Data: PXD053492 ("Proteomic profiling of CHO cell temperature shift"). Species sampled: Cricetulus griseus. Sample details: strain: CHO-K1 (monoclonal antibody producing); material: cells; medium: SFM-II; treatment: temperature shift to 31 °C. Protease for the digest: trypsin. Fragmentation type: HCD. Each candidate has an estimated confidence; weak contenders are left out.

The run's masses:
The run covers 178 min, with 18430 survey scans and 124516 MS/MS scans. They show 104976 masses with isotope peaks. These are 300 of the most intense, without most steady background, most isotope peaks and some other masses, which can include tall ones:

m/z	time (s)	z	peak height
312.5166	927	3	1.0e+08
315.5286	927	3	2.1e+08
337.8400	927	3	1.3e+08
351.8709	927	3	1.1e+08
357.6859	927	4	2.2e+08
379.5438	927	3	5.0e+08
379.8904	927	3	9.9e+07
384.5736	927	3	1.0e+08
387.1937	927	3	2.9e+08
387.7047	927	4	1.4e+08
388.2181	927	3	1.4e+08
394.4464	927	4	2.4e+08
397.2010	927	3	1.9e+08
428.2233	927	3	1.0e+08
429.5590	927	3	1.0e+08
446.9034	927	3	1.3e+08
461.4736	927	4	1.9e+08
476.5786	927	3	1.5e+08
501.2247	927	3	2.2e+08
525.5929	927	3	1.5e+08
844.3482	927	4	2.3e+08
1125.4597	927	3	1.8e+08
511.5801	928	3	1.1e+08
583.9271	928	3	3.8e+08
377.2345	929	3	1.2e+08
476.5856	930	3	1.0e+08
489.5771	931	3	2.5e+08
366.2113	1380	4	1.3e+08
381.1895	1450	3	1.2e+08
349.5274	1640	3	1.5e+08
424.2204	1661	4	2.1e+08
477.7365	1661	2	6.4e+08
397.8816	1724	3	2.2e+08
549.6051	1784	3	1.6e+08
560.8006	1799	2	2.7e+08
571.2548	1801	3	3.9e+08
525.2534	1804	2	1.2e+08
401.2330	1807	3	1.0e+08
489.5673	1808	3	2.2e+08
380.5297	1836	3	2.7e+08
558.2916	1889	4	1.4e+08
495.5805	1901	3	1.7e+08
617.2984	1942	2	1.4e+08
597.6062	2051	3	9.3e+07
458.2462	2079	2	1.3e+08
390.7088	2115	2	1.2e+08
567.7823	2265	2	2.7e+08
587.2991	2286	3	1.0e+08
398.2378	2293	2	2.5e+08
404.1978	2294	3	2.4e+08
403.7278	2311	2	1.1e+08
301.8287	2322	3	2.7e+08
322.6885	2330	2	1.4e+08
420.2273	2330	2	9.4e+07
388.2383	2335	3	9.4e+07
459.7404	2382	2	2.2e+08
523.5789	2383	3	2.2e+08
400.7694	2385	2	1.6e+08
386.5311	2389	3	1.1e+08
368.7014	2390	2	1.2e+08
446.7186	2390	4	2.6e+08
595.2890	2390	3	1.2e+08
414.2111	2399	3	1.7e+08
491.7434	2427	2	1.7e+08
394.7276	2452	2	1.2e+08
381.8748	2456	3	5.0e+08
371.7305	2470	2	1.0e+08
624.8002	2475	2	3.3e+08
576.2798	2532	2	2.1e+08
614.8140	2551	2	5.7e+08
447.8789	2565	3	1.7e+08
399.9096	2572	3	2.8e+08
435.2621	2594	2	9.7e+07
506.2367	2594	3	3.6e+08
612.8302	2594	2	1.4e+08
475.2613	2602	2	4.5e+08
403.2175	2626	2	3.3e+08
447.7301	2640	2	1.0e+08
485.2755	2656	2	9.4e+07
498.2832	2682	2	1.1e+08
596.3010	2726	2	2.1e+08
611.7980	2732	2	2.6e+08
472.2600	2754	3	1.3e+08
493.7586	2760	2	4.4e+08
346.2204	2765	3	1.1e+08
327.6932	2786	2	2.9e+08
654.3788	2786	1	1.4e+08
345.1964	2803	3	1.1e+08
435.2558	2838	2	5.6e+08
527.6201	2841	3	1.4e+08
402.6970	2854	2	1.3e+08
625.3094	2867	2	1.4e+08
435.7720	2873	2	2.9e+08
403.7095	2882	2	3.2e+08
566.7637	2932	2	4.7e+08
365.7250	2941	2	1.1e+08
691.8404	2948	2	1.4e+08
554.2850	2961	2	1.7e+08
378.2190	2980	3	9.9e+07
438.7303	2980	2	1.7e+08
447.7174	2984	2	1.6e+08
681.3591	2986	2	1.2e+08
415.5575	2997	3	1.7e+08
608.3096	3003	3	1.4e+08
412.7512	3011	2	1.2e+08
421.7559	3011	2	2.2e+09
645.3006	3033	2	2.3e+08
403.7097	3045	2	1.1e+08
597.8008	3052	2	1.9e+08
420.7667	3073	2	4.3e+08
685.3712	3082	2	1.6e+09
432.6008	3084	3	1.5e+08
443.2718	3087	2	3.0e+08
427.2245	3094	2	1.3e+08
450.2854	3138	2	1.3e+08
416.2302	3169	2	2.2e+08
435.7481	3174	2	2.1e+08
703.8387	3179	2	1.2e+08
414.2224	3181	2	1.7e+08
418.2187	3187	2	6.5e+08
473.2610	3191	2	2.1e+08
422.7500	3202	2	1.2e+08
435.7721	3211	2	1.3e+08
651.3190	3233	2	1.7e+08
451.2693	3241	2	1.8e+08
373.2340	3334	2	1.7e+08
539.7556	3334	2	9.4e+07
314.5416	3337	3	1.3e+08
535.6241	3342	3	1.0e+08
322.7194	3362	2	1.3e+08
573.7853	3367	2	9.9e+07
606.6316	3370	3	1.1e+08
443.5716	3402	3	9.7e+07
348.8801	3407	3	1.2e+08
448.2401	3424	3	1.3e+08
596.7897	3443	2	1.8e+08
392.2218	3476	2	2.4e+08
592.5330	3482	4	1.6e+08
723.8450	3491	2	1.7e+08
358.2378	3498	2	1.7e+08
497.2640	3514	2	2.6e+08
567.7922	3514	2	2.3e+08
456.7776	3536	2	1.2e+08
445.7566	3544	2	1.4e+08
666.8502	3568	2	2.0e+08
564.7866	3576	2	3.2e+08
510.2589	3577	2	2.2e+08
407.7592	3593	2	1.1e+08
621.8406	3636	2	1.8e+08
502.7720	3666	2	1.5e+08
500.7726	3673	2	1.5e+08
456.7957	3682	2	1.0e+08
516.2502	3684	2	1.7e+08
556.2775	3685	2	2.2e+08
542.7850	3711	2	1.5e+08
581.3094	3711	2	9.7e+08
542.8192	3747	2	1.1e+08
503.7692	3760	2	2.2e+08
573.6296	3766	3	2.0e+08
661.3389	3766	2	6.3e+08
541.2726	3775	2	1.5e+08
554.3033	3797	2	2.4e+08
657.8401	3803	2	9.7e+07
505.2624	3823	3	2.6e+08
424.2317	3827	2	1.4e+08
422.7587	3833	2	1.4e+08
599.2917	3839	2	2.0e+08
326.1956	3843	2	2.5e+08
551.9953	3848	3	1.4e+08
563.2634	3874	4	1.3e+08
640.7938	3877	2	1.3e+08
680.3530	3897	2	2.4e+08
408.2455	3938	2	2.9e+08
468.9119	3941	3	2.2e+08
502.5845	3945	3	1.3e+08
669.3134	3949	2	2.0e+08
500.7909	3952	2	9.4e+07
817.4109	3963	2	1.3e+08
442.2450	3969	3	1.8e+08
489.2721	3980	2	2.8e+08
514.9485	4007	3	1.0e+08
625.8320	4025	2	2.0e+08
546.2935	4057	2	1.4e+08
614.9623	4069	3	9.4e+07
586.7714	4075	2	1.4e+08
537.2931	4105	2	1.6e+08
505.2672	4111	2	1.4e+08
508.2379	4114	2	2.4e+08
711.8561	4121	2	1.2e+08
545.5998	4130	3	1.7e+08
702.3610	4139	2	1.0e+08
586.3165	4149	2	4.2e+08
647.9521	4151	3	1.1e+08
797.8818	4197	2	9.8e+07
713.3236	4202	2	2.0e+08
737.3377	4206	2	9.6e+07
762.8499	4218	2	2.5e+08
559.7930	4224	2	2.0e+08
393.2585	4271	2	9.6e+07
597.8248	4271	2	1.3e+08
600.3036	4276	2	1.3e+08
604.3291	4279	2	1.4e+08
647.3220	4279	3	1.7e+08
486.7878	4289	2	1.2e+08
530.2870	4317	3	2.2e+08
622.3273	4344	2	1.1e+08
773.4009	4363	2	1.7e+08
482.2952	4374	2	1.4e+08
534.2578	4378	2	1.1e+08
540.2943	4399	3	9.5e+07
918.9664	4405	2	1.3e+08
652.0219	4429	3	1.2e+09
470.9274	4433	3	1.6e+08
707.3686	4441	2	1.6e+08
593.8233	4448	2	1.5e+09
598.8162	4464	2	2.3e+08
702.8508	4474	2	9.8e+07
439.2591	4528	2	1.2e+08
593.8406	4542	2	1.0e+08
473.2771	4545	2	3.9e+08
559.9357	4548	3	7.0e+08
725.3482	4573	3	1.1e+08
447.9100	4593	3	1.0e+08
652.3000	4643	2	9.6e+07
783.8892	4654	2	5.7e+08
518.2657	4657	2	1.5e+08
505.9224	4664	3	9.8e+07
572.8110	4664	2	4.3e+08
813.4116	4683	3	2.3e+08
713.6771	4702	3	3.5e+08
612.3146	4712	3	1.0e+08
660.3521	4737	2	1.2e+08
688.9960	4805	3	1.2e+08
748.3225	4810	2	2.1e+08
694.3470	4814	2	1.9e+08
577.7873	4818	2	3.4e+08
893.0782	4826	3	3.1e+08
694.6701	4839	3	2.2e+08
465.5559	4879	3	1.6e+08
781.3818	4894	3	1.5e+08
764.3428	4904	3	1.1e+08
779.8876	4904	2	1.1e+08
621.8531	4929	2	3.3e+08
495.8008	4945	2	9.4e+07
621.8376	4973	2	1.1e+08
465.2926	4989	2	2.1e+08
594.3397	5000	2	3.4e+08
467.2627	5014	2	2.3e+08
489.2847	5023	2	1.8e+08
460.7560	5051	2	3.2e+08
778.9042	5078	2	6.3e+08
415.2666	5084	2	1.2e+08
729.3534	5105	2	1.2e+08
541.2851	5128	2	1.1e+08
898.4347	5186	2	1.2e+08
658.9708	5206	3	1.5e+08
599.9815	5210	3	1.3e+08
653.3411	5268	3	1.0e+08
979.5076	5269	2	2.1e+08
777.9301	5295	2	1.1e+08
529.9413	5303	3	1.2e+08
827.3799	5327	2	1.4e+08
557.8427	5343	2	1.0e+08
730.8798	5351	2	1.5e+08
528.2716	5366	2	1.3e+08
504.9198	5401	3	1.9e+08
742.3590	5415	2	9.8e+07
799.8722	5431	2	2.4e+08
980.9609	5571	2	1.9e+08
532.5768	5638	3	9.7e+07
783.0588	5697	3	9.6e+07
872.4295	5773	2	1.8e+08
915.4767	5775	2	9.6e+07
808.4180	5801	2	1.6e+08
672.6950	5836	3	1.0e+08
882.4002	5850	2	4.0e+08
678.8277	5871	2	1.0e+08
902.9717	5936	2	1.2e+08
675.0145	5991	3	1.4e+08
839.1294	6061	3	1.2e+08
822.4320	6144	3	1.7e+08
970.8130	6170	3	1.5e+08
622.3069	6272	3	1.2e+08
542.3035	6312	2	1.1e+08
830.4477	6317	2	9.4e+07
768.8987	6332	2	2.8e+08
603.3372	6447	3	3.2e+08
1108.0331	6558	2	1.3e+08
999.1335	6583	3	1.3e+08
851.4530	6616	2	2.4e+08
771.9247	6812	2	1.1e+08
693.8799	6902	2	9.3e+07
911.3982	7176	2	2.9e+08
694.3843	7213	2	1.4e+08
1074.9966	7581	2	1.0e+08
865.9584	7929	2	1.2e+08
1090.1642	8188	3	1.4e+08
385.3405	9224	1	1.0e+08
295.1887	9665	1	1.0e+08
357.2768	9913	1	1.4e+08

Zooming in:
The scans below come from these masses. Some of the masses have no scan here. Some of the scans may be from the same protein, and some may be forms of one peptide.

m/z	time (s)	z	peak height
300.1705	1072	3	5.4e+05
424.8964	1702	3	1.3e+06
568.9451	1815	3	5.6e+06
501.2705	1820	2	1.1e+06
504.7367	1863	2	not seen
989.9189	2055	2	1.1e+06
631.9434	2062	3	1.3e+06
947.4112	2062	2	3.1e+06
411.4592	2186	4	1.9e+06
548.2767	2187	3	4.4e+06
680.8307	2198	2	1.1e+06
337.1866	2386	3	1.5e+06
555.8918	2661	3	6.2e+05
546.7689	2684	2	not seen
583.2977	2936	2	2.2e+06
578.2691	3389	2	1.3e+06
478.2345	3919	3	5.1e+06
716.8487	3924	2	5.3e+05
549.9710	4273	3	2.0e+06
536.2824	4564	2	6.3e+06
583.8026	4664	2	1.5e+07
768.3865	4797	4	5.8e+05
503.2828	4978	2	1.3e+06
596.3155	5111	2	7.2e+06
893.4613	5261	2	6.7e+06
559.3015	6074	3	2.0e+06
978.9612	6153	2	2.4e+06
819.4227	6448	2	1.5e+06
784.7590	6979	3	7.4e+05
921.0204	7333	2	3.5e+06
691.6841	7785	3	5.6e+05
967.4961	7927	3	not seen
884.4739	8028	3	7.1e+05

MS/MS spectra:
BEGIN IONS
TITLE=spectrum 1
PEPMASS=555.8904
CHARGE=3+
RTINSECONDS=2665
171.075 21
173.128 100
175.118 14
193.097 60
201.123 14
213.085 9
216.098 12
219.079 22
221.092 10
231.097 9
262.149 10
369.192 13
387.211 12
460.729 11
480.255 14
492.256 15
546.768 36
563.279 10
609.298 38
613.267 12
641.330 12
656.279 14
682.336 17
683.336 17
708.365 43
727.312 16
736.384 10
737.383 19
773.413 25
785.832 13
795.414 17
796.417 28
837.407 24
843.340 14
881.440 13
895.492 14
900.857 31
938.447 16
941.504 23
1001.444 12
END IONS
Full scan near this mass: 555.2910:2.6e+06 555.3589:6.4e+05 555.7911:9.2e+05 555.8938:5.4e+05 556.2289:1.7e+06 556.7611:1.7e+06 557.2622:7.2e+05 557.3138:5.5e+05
What it could be: {"DMADTC[+57.0215]GTIC[+57.0215]HAADK": "50%", "anything else": "50%"}
Source protein: Ribose-phosphate pyrophosphokinase 1 (Prps1, A0A3L7H1I9), if the peptide is right
Ion assignments:
  219.079 a(2)

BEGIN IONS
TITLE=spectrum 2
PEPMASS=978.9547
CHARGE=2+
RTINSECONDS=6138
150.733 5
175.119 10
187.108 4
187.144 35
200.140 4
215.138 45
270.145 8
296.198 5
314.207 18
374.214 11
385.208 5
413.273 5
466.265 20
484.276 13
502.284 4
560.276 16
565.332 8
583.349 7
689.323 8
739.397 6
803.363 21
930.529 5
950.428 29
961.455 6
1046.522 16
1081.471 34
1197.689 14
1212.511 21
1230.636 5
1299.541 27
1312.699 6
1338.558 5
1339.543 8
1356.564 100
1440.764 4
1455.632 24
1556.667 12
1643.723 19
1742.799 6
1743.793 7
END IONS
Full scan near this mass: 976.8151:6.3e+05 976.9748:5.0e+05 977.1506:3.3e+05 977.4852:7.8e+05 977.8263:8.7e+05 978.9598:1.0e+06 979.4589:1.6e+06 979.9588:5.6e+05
What it could be: {"TLVSTVGSMMFNEGEAQR": "99%"}
Source protein: Ribosome-binding protein 1 (Rrbp1, A0A9J7G634)
Ion assignments:
  175.119 y(1)
  187.108 internal VS
  187.144 a(2)
  215.138 b(2)
  296.198 b(3)-H2O
  314.207 b(3)
  374.214 y(3)
  484.276 b(5)-H2O
  502.284 b(5)
  560.276 y(5)
  583.349 b(6)-H2O
  689.323 y(6)
  803.363 y(7)
  950.428 y(8)
  1081.471 y(9)
  1212.511 y(10)
  1299.541 y(11)
  1338.558 y(12)-H2O
  1339.543 y(12)-NH3
  1356.564 y(12)
  1455.632 y(13)
  1556.667 y(14)
  1643.723 y(15)
  1742.799 y(16)
  1743.793 y(16) M+1

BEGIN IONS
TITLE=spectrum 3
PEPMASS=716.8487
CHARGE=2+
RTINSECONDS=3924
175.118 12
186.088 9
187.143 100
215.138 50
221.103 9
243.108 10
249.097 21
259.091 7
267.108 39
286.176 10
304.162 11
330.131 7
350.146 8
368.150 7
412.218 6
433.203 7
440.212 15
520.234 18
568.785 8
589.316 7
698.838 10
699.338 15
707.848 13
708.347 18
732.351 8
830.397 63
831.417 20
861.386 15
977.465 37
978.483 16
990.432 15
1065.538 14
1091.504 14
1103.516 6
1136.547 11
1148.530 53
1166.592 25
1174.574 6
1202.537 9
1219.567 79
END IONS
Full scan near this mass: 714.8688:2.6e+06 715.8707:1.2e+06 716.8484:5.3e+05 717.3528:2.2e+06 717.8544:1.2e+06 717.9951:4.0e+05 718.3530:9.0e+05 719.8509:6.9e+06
What it could be: {"EHTSFLEAELEK": "90%"}
Source protein: Ribosome-binding protein 1 (Rrbp1, A0A9J7G634)
Ion assignments:
  249.097 b(2)-H2O
  267.108 b(2)
  350.146 b(3)-H2O
  368.150 b(3)
  589.316 y(5)
  707.848 parent-H2O^2+
  708.347 parent-NH3^2+
  1065.538 y(9)
  1166.592 y(10)
Another precursor seems to contribute: TLAGNFNPVSEER/2 at m/z 717.35, with y(1) 175.118, b(2) 215.138, b(3) 286.176, y(2) 304.162, y(3) 433.203, y(4) 520.234, y(7) 830.397, y(8) 977.465, y(9) 1091.504, y(10) 1148.530, y(11) 1219.567

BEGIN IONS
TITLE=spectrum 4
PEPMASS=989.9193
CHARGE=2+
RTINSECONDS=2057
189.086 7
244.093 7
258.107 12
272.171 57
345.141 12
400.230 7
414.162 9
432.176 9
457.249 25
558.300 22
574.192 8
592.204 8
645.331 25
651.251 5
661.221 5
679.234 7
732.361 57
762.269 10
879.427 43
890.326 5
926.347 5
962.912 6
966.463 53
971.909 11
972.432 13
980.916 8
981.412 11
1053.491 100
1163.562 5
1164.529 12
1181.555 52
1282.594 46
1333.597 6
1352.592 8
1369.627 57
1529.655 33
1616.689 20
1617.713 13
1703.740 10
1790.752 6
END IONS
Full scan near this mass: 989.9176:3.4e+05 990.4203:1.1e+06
What it could be: {"TSSSSC[+57.0215]STQSSFSSTGQPR": "99%"}
Source protein: Rho guanine nucleotide exchange factor 6-like protein (H671_xg19914, A0A061HYN6)
Ion assignments:
  189.086 b(2)
  258.107 b(3)-H2O
  272.171 y(2)
  345.141 b(4)-H2O
  400.230 y(3)
  432.176 b(5)-H2O
  457.249 y(4)
  558.300 y(5)
  592.204 b(6)-H2O
  645.331 y(6)
  679.234 b(7)-H2O
  732.361 y(7)
  879.427 y(8)
  926.347 b(9)
  966.463 y(9)
  980.916 parent-H2O^2+
  981.412 parent-NH3^2+
  1053.491 y(10)
  1164.529 y(11)-NH3
  1181.555 y(11)
  1282.594 y(12)
  1352.592 y(13)-NH3
  1369.627 y(13)
  1529.655 y(14)
  1616.689 y(15)
  1790.752 y(17)

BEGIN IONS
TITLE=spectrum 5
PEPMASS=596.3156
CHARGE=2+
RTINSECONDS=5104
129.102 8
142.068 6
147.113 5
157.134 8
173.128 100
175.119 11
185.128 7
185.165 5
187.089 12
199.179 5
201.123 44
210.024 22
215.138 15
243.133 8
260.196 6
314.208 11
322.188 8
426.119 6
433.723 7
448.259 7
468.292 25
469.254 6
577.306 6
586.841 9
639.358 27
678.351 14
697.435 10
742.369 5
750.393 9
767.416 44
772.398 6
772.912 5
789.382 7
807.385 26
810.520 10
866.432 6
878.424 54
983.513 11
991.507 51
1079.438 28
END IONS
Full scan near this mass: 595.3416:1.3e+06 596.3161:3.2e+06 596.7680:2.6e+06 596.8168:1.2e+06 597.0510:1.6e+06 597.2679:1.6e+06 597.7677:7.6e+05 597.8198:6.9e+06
What it could be: {"SILAETEGMLK": "99%"}
Source protein: Ribosome-binding protein 1 (Rrbp1, A0A9J7G634)
Ion assignments:
  129.102 y(1)-H2O
  147.113 y(1)
  157.134 internal LA-CO
  173.128 a(2)
  185.128 internal LA
  201.123 b(2)
  260.196 y(2)
  314.208 b(3)
  448.259 y(4)
  577.306 y(5)
  678.351 y(6)
  789.382 y(7)-H2O
  807.385 y(7)
  878.424 y(8)
  991.507 y(9)

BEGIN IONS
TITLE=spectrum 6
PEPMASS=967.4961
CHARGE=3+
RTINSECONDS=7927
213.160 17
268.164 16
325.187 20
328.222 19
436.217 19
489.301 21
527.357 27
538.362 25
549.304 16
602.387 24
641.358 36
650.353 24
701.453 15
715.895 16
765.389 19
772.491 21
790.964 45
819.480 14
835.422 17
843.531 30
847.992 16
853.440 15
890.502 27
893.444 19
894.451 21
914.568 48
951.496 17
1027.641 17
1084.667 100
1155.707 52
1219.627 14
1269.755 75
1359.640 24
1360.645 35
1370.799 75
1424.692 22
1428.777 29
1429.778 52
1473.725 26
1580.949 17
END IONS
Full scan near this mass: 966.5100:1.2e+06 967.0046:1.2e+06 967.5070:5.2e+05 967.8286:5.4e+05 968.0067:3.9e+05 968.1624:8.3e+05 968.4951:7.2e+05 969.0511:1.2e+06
What it could be: {"DLHASQIQGFFDIPVDNLYAEPAVLK": "60%", "anything else": "40%"}
Source protein: Ribose-phosphate pyrophosphokinase 1 (Prps1, A0A3L7H1I9), if the peptide is right
Ion assignments:
  527.357 y(5)
  765.389 b(7)
  890.502 y(8)
  893.444 b(8)
  894.451 b(8) M+1
  1359.640 b(12)
  1360.645 b(12) M+1
  1428.777 y(13)

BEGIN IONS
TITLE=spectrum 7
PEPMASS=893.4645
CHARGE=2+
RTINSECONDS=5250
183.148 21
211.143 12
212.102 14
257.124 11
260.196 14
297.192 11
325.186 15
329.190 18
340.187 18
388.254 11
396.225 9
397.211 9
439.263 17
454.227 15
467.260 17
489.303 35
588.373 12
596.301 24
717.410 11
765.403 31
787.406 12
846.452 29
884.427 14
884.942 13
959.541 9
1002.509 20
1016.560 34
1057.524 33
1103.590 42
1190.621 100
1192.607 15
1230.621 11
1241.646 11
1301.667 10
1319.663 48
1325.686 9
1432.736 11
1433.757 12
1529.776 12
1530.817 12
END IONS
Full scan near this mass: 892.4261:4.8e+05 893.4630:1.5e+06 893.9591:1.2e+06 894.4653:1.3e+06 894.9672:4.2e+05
What it could be: {"AAGGPLESSGIEEVTQLK": "99%"}
Source protein: Ribosome-binding protein 1 (Rrbp1, A0A9J7G634)
Ion assignments:
  183.148 internal PL-CO
  211.143 internal PL
  212.102 internal GGP
  257.124 b(4)
  260.196 y(2)
  325.186 internal GGPL
  340.187 internal PLE
  388.254 y(3)
  439.263 a(6)
  467.260 b(6)
  489.303 y(4)
  588.373 y(5)
  596.301 b(7)
  717.410 y(6)
  765.403 y(14)^2+
  846.452 y(7)
  884.942 parent-NH3^2+
  959.541 y(8)
  1016.560 y(9)
  1103.590 y(10)
  1190.621 y(11)
  1319.663 y(12)
  1432.736 y(13)

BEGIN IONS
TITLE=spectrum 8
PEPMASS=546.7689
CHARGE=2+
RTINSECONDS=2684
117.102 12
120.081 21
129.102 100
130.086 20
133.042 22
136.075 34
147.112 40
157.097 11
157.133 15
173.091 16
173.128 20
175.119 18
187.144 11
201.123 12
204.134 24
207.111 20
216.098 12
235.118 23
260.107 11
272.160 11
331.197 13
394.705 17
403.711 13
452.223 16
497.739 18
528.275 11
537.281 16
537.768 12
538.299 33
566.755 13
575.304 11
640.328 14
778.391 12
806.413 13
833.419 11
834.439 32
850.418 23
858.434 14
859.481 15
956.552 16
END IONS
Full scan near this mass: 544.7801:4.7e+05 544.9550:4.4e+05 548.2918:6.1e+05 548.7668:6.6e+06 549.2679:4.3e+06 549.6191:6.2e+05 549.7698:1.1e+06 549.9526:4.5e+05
What it could be: {"AYC[+57.0215]HMLLGK": "90%"}
Source protein: Protein SGT1 homolog (Sugt1, A0A8C2MWC2)
Ion assignments:
  129.102 y(1)-H2O
  130.086 y(1)-NH3
  133.042 imm(C(cam))
  136.075 imm(Y)
  147.112 y(1)
  204.134 y(2)
  207.111 a(2)
  537.768 parent-H2O^2+
  858.434 y(7)

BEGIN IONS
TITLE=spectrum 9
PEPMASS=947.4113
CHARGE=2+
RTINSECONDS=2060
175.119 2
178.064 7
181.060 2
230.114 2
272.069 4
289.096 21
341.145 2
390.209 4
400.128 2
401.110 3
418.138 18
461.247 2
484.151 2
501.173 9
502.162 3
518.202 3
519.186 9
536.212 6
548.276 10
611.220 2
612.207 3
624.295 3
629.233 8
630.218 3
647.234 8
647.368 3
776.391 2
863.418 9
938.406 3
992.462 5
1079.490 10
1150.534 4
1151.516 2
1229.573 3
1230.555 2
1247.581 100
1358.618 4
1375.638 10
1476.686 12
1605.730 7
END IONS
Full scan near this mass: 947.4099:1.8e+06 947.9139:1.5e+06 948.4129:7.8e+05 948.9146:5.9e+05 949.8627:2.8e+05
What it could be: {"C[+57.0215]QETQPASESEVSASQR": "99%"}
Source protein: Protein SGT1 homolog (Sugt1, A0A8C2MWC2)
Ion assignments:
  175.119 y(1)
  230.114 internal TQ
  272.069 b(2)-NH3
  289.096 b(2)
  390.209 y(3)
  400.128 b(3)-H2O
  401.110 b(3)-NH3
  418.138 b(3)
  461.247 y(4)
  501.173 b(4)-H2O
  502.162 b(4)-NH3
  519.186 b(4)
  548.276 y(5)
  624.295 y(12)^2+
  629.233 b(5)-H2O
  630.218 b(5)-NH3
  776.391 y(7)
  863.418 y(8)
  938.406 parent-H2O^2+
  992.462 y(9)
  1079.490 y(10)
  1150.534 y(11)
  1229.573 y(12)-H2O
  1230.555 y(12)-NH3
  1247.581 y(12)
  1358.618 y(13)-NH3
  1375.638 y(13)
  1476.686 y(14)
  1605.730 y(15)

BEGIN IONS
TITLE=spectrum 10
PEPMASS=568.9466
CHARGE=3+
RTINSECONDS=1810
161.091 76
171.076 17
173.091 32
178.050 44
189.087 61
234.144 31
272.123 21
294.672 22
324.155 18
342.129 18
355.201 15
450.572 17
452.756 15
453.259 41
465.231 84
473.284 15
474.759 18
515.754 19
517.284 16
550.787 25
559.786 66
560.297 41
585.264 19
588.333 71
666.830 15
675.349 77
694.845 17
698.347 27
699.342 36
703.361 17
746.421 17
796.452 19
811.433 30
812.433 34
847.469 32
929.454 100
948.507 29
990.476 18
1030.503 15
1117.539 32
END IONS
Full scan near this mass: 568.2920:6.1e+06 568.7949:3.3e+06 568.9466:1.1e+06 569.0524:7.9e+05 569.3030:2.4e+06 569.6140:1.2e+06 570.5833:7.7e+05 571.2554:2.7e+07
What it could be: {"TSQGTLSTPEDPKESK": "99%"}
Source protein: MKI67 FHA domain-interacting nucleolar phosphoprotein (Nifk, G3H134)
Ion assignments:
  161.091 a(2)
  171.076 b(2)-H2O
  173.091 y(3)-H2O^2+
  189.087 b(2)
  234.144 y(2)
  294.672 y(5)^2+
  342.129 internal PED
  465.231 y(8)^2+
  515.754 y(9)^2+
  588.333 y(5)
  694.845 y(13)^2+
  703.361 y(6)
  929.454 y(8)
  1030.503 y(9)
  1117.539 y(10)

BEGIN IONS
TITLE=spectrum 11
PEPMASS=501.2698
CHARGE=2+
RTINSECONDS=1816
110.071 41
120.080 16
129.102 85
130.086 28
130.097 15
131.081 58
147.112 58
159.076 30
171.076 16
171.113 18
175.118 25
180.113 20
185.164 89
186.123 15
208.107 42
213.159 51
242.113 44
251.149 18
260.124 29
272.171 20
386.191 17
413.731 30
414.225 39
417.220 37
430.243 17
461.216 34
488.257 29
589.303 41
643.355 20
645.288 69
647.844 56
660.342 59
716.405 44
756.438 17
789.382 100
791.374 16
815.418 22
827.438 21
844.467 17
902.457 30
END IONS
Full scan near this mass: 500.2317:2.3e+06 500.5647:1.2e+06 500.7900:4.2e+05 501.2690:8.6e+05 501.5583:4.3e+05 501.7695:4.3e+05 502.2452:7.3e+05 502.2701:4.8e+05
What it could be: {"VLEATAGAGGR": "99%"}
Source protein: Peroxisomal N(1)-acetyl-spermine/spermidine oxidase (Paox, A0A9J7FTU9)
Ion assignments:
  175.118 y(1)
  185.164 a(2)
  213.159 b(2)
  386.191 y(9)-H2O^2+
  417.220 y(5)
  488.257 y(6)
  589.303 y(7)
  660.342 y(8)
  789.382 y(9)
  902.457 y(10)

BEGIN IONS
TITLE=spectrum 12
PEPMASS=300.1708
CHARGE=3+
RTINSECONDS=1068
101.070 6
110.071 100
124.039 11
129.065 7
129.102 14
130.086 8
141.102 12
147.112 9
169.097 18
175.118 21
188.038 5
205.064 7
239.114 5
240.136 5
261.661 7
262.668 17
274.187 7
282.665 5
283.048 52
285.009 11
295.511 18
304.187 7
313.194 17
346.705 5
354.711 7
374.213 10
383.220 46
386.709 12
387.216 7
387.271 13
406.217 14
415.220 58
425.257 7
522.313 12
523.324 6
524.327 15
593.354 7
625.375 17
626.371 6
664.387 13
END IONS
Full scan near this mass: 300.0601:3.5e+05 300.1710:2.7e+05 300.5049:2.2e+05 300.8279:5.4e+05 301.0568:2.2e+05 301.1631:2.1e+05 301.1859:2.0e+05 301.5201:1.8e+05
What it could be: {"HPAAPHLR": "99%"}
Source protein: Peroxisomal N(1)-acetyl-spermine/spermidine oxidase (Paox, A0A9J7FTU9)
Ion assignments:
  110.071 imm(H)
  175.118 y(1)
  240.136 internal PAA
  261.661 y(4)^2+
  425.257 y(3)
  522.313 y(4)
  593.354 y(5)
  664.387 y(6)

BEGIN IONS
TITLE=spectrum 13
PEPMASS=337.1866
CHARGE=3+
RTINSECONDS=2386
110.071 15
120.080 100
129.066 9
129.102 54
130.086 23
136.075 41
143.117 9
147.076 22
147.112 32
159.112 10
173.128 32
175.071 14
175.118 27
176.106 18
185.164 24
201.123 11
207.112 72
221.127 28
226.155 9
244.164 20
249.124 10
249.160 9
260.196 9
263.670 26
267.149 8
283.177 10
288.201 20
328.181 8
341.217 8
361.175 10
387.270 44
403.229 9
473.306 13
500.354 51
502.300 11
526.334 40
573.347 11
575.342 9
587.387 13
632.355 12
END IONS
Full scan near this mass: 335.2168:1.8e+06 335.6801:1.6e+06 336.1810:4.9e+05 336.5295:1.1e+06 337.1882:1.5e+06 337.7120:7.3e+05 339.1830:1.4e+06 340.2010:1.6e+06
What it could be: {"KLEMYGIR": "55%", "SFFTPGKPK selected as M+1": "10%", "anything else": "35%"}
More than one peptide fits the precursor and some of the fragments.
Source protein: FERM, ARHGEF and pleckstrin domain-containing protein 2 (Farp2, A0A8C2LJ69), if the peptide is right
Ion assignments, taking the likeliest candidate:
  136.075 imm(Y)
  175.118 y(1)
  288.201 y(2)

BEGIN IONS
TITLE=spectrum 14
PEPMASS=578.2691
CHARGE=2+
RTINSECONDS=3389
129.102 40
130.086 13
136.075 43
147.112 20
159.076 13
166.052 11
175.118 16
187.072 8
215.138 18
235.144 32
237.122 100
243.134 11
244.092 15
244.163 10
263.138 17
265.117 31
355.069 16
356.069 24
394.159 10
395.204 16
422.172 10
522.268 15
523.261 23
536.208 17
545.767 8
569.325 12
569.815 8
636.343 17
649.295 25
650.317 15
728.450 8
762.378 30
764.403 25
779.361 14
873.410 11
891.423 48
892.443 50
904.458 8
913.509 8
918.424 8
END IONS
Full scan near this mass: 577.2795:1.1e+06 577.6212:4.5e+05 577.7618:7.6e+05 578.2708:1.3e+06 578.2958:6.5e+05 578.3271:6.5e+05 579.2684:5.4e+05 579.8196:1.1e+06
What it could be: {"TYELLNC[+57.0215]DK": "99%"}
Source protein: 18S rRNA (pseudouridine(1248)-N1)-methyltransferase (Emg1, G3GUQ7)
Ion assignments:
  129.102 y(1)-H2O
  130.086 y(1)-NH3
  136.075 imm(Y)
  147.112 y(1)
  215.138 internal EL-CO
  237.122 a(2)
  243.134 internal EL
  265.117 b(2)
  394.159 b(3)
  422.172 y(3)
  536.208 y(4)
  649.295 y(5)
  762.378 y(6)
  873.410 y(7)-H2O
  891.423 y(7)
Another precursor seems to contribute: DAGM[+15.9949]QLQGYR/2 at m/z 577.76, with y(1) 175.118, b(2) 187.072, b(3) 244.092, y(3) 395.204, y(4) 523.261, y(5) 636.343, y(6) 764.403

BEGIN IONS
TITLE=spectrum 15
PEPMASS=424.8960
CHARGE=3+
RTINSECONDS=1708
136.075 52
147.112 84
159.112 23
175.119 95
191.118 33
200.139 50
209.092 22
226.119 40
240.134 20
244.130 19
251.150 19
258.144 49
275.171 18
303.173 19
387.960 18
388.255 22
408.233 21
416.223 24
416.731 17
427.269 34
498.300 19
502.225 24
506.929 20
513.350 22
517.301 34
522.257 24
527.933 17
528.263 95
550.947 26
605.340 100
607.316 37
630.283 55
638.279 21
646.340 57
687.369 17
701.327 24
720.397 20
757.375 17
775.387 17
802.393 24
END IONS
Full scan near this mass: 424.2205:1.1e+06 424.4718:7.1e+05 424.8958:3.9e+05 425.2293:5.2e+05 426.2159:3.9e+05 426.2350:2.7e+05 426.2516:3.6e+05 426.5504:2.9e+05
What it could be: {"AKVGAAEEELQK": "99%"}
Source protein: Ribosome-binding protein 1 (Rrbp1, A0A9J7G634)
Ion assignments:
  147.112 y(1)
  200.139 b(2)
  258.144 y(2)-NH3
  275.171 y(2)
  388.255 y(3)
  427.269 b(5)
  498.300 b(6)
  517.301 y(4)
  528.263 y(10)-H2O^2+
  646.340 y(5)
  757.375 y(6)-H2O
  775.387 y(6)

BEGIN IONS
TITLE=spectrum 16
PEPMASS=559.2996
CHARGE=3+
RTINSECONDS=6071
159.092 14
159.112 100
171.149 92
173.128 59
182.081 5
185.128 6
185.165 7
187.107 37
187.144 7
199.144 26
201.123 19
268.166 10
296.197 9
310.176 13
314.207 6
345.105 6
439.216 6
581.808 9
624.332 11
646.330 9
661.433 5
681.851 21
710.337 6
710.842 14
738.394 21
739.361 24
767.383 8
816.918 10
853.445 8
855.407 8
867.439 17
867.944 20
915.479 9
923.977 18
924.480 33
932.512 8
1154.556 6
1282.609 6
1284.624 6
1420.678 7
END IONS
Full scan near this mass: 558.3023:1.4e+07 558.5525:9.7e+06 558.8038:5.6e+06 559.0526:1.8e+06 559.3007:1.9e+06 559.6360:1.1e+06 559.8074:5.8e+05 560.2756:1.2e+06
Relative to scan 5, the neutral mass is about 484.26 Da heavier. Recurring here: that scan's b(2) and b(3). Shifted by that mass: scan 5's y(4) to 932.512 (y(8) here).
What it could be: {"SILAETEGMLKDLQK": "90%"}
Source protein: Ribosome-binding protein 1 (Rrbp1, A0A9J7G634)
Ion assignments:
  173.128 a(2)
  201.123 b(2)
  296.197 b(3)-H2O
  314.207 b(3)
  581.808 y(10)^2+
  646.330 y(11)^2+
  681.851 y(12)^2+
  738.394 y(13)^2+
  932.512 y(8)

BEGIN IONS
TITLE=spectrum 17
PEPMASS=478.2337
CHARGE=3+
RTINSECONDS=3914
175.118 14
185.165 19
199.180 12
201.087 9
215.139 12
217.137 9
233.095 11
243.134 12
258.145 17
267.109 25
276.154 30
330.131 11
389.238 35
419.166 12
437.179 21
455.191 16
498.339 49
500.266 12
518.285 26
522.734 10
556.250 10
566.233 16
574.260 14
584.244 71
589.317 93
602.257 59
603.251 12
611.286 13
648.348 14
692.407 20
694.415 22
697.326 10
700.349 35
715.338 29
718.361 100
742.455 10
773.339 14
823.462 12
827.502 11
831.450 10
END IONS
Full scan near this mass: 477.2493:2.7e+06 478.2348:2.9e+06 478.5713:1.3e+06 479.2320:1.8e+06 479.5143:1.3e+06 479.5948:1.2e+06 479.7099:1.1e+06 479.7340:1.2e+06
What it could be: {"EHTSFLEAELEK": "99%"}
Source protein: Ribosome-binding protein 1 (Rrbp1, A0A9J7G634)
Ion assignments:
  201.087 internal EA
  215.139 internal LE-CO
  243.134 internal LE
  258.145 y(2)-H2O
  267.109 b(2)
  276.154 y(2)
  330.131 internal EAE
  389.238 y(3)
  437.179 b(4)-H2O
  455.191 b(4)
  500.266 y(4)-H2O
  518.285 y(4)
  522.734 b(9)^2+
  574.260 a(5)
  584.244 b(5)-H2O
  589.317 y(5)
  602.257 b(5)
  697.326 b(6)-H2O
  700.349 y(6)-H2O
  715.338 b(6)
  718.361 y(6)
  831.450 y(7)

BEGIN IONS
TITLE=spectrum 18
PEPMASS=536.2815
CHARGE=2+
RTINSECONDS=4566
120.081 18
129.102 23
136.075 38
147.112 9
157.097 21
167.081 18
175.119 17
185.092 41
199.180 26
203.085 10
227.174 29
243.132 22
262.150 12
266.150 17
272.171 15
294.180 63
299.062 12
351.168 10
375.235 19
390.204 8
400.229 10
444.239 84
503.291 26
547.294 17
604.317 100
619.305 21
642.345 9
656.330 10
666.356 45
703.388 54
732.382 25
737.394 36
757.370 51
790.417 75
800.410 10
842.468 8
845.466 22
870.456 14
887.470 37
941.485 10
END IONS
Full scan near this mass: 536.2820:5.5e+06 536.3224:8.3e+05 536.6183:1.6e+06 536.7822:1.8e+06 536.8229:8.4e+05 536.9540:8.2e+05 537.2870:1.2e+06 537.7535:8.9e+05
What it could be: {"[+42.0106]-AAPSVGFQPR": "99%"}
Source protein: 18S rRNA (pseudouridine(1248)-N1)-methyltransferase (Emg1, G3GUQ7)
Ion assignments:
  120.081 imm(F)
  157.097 a(2)
  167.081 b(2)-H2O
  175.119 y(1)
  185.092 b(2)
  272.171 y(2)
  351.168 b(4)-H2O
  400.229 y(3)
  444.239 y(8)^2+
  547.294 y(4)
  604.317 y(5)
  703.388 y(6)
  790.417 y(7)
  887.470 y(8)
  941.485 y(9)-NH3
Another precursor seems to contribute: KLEAAEDIAYQLSR/3 at m/z 536.28, with y(2) 262.150, y(3) 375.235, y(4) 503.291, b(6) 642.345, y(5) 666.356, y(6) 737.394, b(7) 757.370, b(8) 870.456

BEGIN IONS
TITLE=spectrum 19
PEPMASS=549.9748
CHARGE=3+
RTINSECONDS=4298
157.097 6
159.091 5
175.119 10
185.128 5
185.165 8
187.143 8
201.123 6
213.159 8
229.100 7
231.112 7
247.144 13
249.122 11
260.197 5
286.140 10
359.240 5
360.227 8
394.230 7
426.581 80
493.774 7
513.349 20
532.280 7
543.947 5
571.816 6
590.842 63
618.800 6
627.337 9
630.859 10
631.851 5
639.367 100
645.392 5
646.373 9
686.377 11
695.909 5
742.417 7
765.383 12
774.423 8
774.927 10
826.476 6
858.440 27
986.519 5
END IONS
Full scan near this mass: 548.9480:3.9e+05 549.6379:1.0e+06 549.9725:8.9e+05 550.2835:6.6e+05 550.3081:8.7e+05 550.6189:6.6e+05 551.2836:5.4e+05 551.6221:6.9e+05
What it could be: none found

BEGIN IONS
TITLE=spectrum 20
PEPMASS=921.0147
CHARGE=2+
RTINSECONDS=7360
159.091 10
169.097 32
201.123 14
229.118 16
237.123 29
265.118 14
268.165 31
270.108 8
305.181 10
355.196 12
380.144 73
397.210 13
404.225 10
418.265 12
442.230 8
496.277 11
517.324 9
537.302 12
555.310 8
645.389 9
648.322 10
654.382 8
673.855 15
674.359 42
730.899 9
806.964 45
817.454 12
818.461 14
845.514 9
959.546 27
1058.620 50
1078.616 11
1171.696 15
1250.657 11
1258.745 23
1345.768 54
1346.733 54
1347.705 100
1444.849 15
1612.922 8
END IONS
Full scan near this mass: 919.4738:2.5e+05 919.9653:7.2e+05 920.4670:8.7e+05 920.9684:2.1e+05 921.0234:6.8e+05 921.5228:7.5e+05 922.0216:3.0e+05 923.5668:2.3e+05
What it could be: {"VEPAVSSIVNSIQVLASK": "99%"}
Source protein: Ribosome-binding protein 1 (Rrbp1, A0A9J7G634)
Ion assignments:
  201.123 a(2)
  229.118 b(2)
  268.165 internal PAV
  305.181 y(3)
  355.196 internal PAVS
  397.210 b(4)
  418.265 y(4)
  442.230 internal PAVSS
  496.277 b(5)
  517.324 y(5)
  555.310 internal PAVSSI
  645.389 y(6)
  806.964 y(16)^2+
  845.514 y(8)
  959.546 y(9)
  1058.620 y(10)
  1171.696 y(11)
  1258.745 y(12)
  1345.768 y(13)
  1444.849 y(14)
  1612.922 y(16)

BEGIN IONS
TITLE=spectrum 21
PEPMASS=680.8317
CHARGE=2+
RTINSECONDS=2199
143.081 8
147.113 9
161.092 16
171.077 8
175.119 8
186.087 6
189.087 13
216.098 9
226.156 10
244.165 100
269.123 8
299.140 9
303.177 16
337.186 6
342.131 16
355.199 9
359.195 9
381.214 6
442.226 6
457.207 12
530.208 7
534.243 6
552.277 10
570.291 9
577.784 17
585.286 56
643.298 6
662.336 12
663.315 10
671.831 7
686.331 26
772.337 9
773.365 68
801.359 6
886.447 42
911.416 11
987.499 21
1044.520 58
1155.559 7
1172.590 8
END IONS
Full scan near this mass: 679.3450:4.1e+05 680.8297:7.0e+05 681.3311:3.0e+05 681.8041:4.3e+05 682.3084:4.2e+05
Relative to scan 10, the neutral mass is about 344.17 Da lighter. The peaks in common include that scan's b(2). Moved by the same mass: scan 10's y(5) to 244.165 (y(2) here), y(6) to 359.195 (y(3) here), y(8) to 585.286 (y(5) here), y(9) to 686.331 (y(6) here), y(10) to 773.365 (y(7) here).
What it could be: {"TSQGTLSTPEDPK": "99%"}
Source protein: MKI67 FHA domain-interacting nucleolar phosphoprotein (Nifk, G3H134)
Ion assignments:
  147.113 y(1)
  161.092 a(2)
  171.077 b(2)-H2O
  186.087 internal QG
  189.087 b(2)
  216.098 internal SQ
  226.156 y(2)-H2O
  244.165 y(2)
  342.131 internal PED
  359.195 y(3)
  457.207 b(5)-H2O
  570.291 b(6)-H2O
  577.784 y(11)-H2O^2+
  585.286 y(5)
  671.831 parent-H2O^2+
  686.331 y(6)
  773.365 y(7)
  886.447 y(8)
  987.499 y(9)
  1044.520 y(10)
  1155.559 y(11)-NH3
  1172.590 y(11)

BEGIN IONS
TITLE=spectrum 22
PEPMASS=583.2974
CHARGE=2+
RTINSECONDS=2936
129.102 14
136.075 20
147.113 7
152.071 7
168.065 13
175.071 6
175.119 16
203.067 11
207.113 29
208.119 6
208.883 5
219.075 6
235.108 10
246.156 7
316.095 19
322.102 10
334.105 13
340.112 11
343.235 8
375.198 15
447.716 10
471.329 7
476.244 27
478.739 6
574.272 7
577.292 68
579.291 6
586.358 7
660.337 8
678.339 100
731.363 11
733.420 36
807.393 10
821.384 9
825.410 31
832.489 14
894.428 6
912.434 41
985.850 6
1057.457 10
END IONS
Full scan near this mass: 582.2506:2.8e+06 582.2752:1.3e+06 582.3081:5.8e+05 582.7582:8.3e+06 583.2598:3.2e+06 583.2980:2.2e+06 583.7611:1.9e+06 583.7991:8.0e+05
What it could be: {"DSMVFDKPVK": "99%"}
Source protein: Peroxisomal N(1)-acetyl-spermine/spermidine oxidase (Paox, A0A9J7FTU9)
Ion assignments:
  129.102 y(1)-H2O
  147.113 y(1)
  175.071 a(2)
  203.067 b(2)
  316.095 b(3)-H2O
  334.105 b(3)
  343.235 y(3)
  471.329 y(4)
  586.358 y(5)
  733.420 y(6)
  832.489 y(7)

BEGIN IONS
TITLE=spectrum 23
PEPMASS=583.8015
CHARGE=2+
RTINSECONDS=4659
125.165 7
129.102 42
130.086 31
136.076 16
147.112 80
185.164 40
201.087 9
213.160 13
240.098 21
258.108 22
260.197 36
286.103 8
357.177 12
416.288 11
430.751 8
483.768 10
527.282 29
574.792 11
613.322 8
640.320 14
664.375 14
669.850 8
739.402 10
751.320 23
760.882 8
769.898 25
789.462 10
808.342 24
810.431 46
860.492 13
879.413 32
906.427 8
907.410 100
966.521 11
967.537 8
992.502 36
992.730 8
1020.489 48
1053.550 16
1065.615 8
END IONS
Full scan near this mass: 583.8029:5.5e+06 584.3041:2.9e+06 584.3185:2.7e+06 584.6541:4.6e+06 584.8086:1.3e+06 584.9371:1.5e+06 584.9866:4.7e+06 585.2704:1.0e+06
What it could be: {"AEGAMHVPGGLK": "35%", "anything else": "65%"}
Source protein: Otoconin-90 (Oc90, A0A9J7GJ56), if the peptide is right
Ion assignments:
  129.102 y(1)-H2O
  130.086 y(1)-NH3
  147.112 y(1)
  201.087 b(2)
  240.098 b(3)-H2O
  258.108 b(3)
  260.197 y(2)
  483.768 y(10)^2+
  574.792 parent-H2O^2+
  879.413 a(10)
  907.410 b(10)
  966.521 y(10)
  992.502 a(11)
  1020.489 b(11)

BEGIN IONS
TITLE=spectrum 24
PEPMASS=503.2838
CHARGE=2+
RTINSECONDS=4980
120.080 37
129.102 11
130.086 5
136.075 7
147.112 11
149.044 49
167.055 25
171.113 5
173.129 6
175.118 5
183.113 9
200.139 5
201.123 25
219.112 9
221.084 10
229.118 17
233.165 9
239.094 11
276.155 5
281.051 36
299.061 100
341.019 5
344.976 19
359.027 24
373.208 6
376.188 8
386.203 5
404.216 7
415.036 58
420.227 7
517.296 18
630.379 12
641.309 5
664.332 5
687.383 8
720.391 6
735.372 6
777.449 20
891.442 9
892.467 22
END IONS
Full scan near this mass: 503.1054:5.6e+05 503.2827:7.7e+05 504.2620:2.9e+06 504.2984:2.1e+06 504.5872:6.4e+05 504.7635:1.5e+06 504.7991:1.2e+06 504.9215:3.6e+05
What it could be: {"LDFLLQEK": "99%"}
Source protein: Protein WWC2 isoform X2 (Wwc2, A0A8C2MD22)
Ion assignments:
  120.080 imm(F)
  129.102 y(1)-H2O
  130.086 y(1)-NH3
  147.112 y(1)
  201.123 a(2)
  229.118 b(2)
  276.155 y(2)
  376.188 b(3)
  386.203 y(3)-H2O
  404.216 y(3)
  517.296 y(4)
  630.379 y(5)
  777.449 y(6)
  892.467 y(7)

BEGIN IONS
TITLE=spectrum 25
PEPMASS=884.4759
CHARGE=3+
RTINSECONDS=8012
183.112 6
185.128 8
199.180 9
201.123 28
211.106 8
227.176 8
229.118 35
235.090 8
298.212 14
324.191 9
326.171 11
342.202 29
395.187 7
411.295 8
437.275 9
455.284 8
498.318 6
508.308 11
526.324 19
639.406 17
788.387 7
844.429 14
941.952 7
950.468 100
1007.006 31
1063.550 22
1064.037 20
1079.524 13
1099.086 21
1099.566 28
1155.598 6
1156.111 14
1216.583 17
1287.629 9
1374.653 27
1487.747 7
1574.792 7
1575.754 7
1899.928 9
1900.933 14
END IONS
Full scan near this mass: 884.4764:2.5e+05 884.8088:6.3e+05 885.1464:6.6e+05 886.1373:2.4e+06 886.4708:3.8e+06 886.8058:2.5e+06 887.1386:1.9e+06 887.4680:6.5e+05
What it could be: {"EVLLALLPDLSISAHQNYAEWLR": "99%"}
Source protein: Ribosome-binding protein 1 (Rrbp1, A0A9J7G634)
Ion assignments:
  185.128 internal LA
  199.180 internal LL-CO
  201.123 a(2)
  211.106 b(2)-H2O
  227.176 internal LL
  229.118 b(2)
  298.212 internal LLA
  324.191 b(3)-H2O
  326.171 internal LPD
  342.202 b(3)
  411.295 internal LLAL
  437.275 b(4)-H2O
  455.284 b(4)
  508.308 b(5)-H2O
  526.324 b(5)
  639.406 b(6)
  844.429 y(14)^2+
  941.952 y(16)-NH3^2+
  950.468 y(16)^2+
  1007.006 y(17)^2+
  1063.550 y(18)^2+
  1079.524 y(8)
  1099.086 y(19)^2+
  1155.598 y(20)^2+
  1216.583 y(9)
  1287.629 y(10)
  1374.653 y(11)
  1487.747 y(12)
  1899.928 y(16)
  1900.933 y(16) M+1

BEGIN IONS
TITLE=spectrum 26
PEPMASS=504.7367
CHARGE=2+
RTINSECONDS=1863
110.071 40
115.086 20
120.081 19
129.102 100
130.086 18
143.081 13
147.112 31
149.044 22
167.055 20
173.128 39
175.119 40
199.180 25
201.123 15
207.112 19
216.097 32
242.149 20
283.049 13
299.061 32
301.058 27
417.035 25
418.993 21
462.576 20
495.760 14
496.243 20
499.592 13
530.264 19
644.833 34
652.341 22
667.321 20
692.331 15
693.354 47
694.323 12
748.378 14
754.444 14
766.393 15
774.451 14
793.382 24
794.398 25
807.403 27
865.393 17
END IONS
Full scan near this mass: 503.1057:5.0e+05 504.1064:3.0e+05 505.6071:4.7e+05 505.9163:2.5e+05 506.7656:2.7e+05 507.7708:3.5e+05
What it could be: {"SQTFSPGER": "90%"}
Source protein: Protein WWC2 isoform X2 (Wwc2, A0A8C2MD22)
Ion assignments:
  120.081 imm(F)
  175.119 y(1)
  216.097 b(2)
  692.331 y(6)
  793.382 y(7)

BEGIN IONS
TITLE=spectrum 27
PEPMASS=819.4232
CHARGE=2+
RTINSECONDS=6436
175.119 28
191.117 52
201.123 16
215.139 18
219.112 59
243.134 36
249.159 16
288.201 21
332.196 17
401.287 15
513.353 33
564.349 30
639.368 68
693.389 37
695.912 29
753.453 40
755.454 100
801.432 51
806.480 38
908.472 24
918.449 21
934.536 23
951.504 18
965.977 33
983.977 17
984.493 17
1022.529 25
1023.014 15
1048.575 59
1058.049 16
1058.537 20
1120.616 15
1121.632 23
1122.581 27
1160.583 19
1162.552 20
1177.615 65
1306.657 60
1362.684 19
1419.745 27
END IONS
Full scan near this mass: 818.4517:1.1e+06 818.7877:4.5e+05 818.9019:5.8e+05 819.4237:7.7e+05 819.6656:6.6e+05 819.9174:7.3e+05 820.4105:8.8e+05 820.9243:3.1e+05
What it could be: {"AFLEENQLEYIIR": "99%"}
Source protein: protein-serine/threonine phosphatase (I79_018843, G3I5T6)
Ion assignments:
  175.119 y(1)
  191.117 a(2)
  215.139 internal LE-CO
  219.112 b(2)
  243.134 internal LE
  288.201 y(2)
  332.196 b(3)
  401.287 y(3)
  564.349 y(4)
  693.389 y(5)
  806.480 y(6)
  934.536 y(7)
  1048.575 y(8)
  1160.583 y(9)-NH3
  1177.615 y(9)
  1306.657 y(10)
  1419.745 y(11)

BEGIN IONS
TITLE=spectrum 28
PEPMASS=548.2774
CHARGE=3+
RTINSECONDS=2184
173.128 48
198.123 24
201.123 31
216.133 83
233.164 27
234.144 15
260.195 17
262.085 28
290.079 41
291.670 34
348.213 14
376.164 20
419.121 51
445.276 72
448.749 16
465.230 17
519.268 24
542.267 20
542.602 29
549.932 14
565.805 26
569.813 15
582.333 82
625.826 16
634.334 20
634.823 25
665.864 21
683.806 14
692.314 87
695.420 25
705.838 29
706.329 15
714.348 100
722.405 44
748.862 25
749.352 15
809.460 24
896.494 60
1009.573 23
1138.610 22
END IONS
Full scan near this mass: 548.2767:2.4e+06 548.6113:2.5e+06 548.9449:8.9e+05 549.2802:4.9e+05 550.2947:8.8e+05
What it could be: {"SKC[+57.0215]EELSNLHGQLK": "99%"}
Source protein: Ribosome-binding protein 1 (Rrbp1, A0A9J7G634)
Ion assignments:
  173.128 internal LS-CO
  198.123 b(2)-H2O
  201.123 internal LS
  216.133 b(2)
  260.195 y(2)
  262.085 internal C[+57.0215]E-CO
  290.079 internal C[+57.0215]E
  291.670 y(5)^2+
  348.213 y(6)^2+
  376.164 b(3)
  419.121 internal C[+57.0215]EE
  445.276 y(4)
  448.749 y(8)^2+
  519.268 y(13)^3+
  542.602 parent-NH3^3+
  569.813 y(10)^2+
  582.333 y(5)
  625.826 y(11)-NH3^2+
  634.334 y(11)^2+
  683.806 b(12)-NH3^2+
  692.314 b(12)^2+
  695.420 y(6)
  705.838 y(12)-NH3^2+
  714.348 y(12)^2+
  748.862 b(13)^2+
  809.460 y(7)
  896.494 y(8)
  1009.573 y(9)
  1138.610 y(10)

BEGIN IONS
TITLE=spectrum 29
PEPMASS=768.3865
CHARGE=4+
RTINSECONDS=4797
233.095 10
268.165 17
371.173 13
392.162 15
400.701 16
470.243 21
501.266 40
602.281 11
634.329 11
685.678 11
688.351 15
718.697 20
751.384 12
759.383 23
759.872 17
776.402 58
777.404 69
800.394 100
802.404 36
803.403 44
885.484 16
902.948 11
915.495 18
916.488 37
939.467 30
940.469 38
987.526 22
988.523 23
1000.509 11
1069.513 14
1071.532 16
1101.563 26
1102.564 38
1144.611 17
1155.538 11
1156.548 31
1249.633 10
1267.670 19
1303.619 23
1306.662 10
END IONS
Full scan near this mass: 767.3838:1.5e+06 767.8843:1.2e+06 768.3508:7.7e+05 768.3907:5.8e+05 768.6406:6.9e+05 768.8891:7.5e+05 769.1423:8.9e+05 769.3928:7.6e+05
What it could be: {"VPAMAVAPTSVHSSMVHTPVATVPAMPQEK": "60%", "anything else": "40%"}
Source protein: Ribosome-binding protein 1 (Rrbp1, A0A9J7G634), if the peptide is right
Ion assignments:
  268.165 b(3)
  371.173 internal PAMA
  400.701 y(7)^2+
  470.243 b(5)
  501.266 y(4)
  634.329 y(12)^2+
  800.394 y(7)
  902.948 y(17)-H2O^2+
  1000.509 y(9)
  1267.670 y(12)

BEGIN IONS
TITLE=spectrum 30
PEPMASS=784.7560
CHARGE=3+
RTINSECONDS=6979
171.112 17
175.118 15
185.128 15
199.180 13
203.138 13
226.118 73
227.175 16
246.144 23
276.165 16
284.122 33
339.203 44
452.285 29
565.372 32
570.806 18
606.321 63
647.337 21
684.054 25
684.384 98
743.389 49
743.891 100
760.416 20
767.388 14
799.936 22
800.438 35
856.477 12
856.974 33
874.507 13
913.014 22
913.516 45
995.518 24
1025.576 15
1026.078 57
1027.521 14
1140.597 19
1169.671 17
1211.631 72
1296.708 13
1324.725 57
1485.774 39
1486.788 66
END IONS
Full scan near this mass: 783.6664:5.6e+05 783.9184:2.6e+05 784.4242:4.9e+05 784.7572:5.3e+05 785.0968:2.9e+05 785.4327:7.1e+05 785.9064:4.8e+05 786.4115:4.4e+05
What it could be: {"DSVPQLLLPEEEKLIIEETR selected as M+1": "75%", "DSVPQ[+0.9840]LLLPEEEKLIIEETR": "10%"}
The 1 Da shift has two readings: isotope or deamidation.
Source protein: Rho guanine nucleotide exchange factor 6-like protein (H671_xg19914, A0A061HYN6)
Ion assignments, taking the likeliest candidate:
  175.118 y(1)
  276.165 y(2)
  284.122 b(3)-H2O
  339.203 internal PQL
  452.285 internal PQLL
  565.372 internal PQLLL
  647.337 y(5)
  684.054 y(17)^3+
  684.384 y(17)^3+ M+1
  743.389 y(12)^2+
  743.891 y(12)^2+ M+1
  760.416 y(6)
  799.936 y(13)^2+
  800.438 y(13)^2+ M+1
  856.477 y(14)^2+
  856.974 y(14)^2+ M+1
  913.014 y(15)^2+
  913.516 y(15)^2+ M+1
  1025.576 y(17)^2+
  1026.078 y(17)^2+ M+1
  1485.774 y(12)
  1486.788 y(12) M+1

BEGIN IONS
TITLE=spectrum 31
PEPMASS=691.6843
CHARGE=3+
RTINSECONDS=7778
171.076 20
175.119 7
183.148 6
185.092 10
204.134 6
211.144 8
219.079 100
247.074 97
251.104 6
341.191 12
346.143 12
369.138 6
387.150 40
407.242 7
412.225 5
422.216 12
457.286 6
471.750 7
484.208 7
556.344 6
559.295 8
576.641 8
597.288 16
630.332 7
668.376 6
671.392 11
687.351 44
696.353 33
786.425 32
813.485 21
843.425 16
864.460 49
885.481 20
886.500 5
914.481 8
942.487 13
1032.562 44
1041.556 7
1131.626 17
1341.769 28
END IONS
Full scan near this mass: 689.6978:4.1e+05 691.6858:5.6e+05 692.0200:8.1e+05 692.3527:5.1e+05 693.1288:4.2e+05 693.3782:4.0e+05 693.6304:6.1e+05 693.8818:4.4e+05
What it could be: {"DMVPSSDPIVFVVGAFAHGK": "99%"}
Source protein: 18S rRNA (pseudouridine(1248)-N1)-methyltransferase (Emg1, G3GUQ7)
Ion assignments:
  183.148 internal PI-CO
  185.092 internal PS
  204.134 y(2)
  211.144 internal PI
  219.079 a(2)
  247.074 b(2)
  341.191 y(3)
  346.143 b(3)
  387.150 internal PSSD
  412.225 y(4)
  556.344 internal PIVFV
  559.295 y(5)
  576.641 y(17)^3+
  597.288 internal PSSDPI
  630.332 y(6)
  671.392 y(13)^2+
  687.351 y(7)
  786.425 y(8)
  864.460 y(17)^2+
  885.481 y(9)
  1032.562 y(10)
  1131.626 y(11)
  1341.769 y(13)

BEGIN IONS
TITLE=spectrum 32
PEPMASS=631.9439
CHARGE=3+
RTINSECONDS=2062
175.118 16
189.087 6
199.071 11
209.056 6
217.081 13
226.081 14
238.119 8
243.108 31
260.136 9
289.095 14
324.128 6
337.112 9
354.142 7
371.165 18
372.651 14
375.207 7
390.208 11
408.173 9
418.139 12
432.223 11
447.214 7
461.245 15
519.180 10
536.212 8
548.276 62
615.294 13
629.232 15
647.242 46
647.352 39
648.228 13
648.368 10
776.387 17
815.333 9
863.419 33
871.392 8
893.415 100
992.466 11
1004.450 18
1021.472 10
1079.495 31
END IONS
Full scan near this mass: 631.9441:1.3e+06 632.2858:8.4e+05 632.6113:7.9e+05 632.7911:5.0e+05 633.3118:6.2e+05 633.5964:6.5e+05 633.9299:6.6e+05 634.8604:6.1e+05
The same neutral mass as scan 9, in a different charge state and at about the same time. Recurring here: scan 9's y(1), y(3), y(4), y(5), y(7), y(8), y(9) and y(10).
What it could be: {"C[+57.0215]QETQPASESEVSASQR": "99%"}
Source protein: Protein SGT1 homolog (Sugt1, A0A8C2MWC2)
Ion assignments:
  175.118 y(1)
  189.087 internal SE-CO
  199.071 internal SE-H2O
  217.081 internal SE
  289.095 b(2)
  390.208 y(3)
  418.139 b(3)
  461.245 y(4)
  519.180 b(4)
  548.276 y(5)
  615.294 y(12)-H2O^2+
  629.232 b(5)-H2O
  647.242 b(5)
  776.387 y(7)
  815.333 b(7)
  863.419 y(8)
  992.466 y(9)
  1079.495 y(10)

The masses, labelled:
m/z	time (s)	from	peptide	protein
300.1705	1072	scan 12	HPAAPHLR	Paox
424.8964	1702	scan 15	AKVGAAEEELQK	Rrbp1
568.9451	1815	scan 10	TSQGTLSTPEDPKESK	Nifk
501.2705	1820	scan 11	VLEATAGAGGR	Paox
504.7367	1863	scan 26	SQTFSPGER	Wwc2
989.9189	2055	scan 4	TSSSSC[+57.0215]STQSSFSSTGQPR	Rho guanine nucleotide exchange factor 6-like protein (A0A061HYN6)
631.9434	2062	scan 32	C[+57.0215]QETQPASESEVSASQR	Sugt1
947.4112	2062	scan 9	C[+57.0215]QETQPASESEVSASQR	Sugt1
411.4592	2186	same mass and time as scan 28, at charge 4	SKC[+57.0215]EELSNLHGQLK	Rrbp1
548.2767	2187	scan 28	SKC[+57.0215]EELSNLHGQLK	Rrbp1
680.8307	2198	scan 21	TSQGTLSTPEDPK	Nifk
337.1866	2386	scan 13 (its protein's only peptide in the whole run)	KLEMYGIR (uncertain)	Farp2, if the peptide is right (rests on one peptide)
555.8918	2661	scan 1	DMADTC[+57.0215]GTIC[+57.0215]HAADK (only a guess)	Prps1, if the peptide is right
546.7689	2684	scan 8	AYC[+57.0215]HMLLGK	Sugt1
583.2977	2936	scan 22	DSMVFDKPVK	Paox
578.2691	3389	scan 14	TYELLNC[+57.0215]DK	Emg1
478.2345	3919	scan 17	EHTSFLEAELEK	Rrbp1
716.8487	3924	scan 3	EHTSFLEAELEK	Rrbp1
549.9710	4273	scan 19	unassigned	-
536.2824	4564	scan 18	[+42.0106]-AAPSVGFQPR	Emg1
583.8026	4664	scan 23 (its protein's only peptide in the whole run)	AEGAMHVPGGLK (only a guess)	Oc90, if the peptide is right (rests on one peptide)
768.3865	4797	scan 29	VPAMAVAPTSVHSSMVHTPVATVPAMPQEK (uncertain)	Rrbp1, if the peptide is right
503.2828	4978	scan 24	LDFLLQEK	Wwc2
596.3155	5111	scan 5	SILAETEGMLK	Rrbp1
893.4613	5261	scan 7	AAGGPLESSGIEEVTQLK	Rrbp1
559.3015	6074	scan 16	SILAETEGMLKDLQK	Rrbp1
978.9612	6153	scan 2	TLVSTVGSMMFNEGEAQR	Rrbp1
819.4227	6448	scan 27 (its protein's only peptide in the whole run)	AFLEENQLEYIIR	protein-serine/threonine phosphatase (G3I5T6) (rests on one peptide)
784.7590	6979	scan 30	DSVPQLLLPEEEKLIIEETR selected as M+1 (uncertain)	Rho guanine nucleotide exchange factor 6-like protein (A0A061HYN6)
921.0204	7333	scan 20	VEPAVSSIVNSIQVLASK	Rrbp1
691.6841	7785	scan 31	DMVPSSDPIVFVVGAFAHGK	Emg1
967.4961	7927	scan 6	DLHASQIQGFFDIPVDNLYAEPAVLK (uncertain)	Prps1, if the peptide is right
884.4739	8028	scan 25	EVLLALLPDLSISAHQNYAEWLR	Rrbp1

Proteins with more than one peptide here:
- Scans 2, 3, 5, 7, 15, 16, 17, 20, 25 and 28: 9 peptides of Ribosome-binding protein 1 (Rrbp1, A0A9J7G634). These scans cover residues 149-166, 774-791, 1053-1066, 1184-1206, 1252-1266, 1277-1288, 1315-1326 and 1449-1466 of its 1526 residues. Scan 29 may belong here too.
- Scans 4 and 30: 2 peptides of Rho guanine nucleotide exchange factor 6-like protein (H671_xg19914, A0A061HYN6). These scans cover residues 582-600 and 702-721 of its 795 residues.
- Scans 8, 9 and 32: 2 peptides of Protein SGT1 homolog (Sugt1, A0A8C2MWC2). These scans cover residues 52-60 and 122-138 of its 336 residues.
- Scans 10 and 21: 2 peptides of MKI67 FHA domain-interacting nucleolar phosphoprotein (Nifk, G3H134). These scans cover residues 197-212 of its 321 residues.
- Scans 11, 12 and 22: 3 peptides of Peroxisomal N(1)-acetyl-spermine/spermidine oxidase (Paox, A0A9J7FTU9). These scans cover residues 27-45 and 231-240 of its 503 residues.
- Scans 14, 18 and 31: 3 peptides of 18S rRNA (pseudouridine(1248)-N1)-methyltransferase (Emg1, G3GUQ7). These scans cover residues 2-11, 60-68 and 188-207 of its 244 residues.
- Scans 24 and 26: 2 peptides of Protein WWC2 isoform X2 (Wwc2, A0A8C2MD22). These scans cover residues 486-493 and 1000-1008 of its 1190 residues.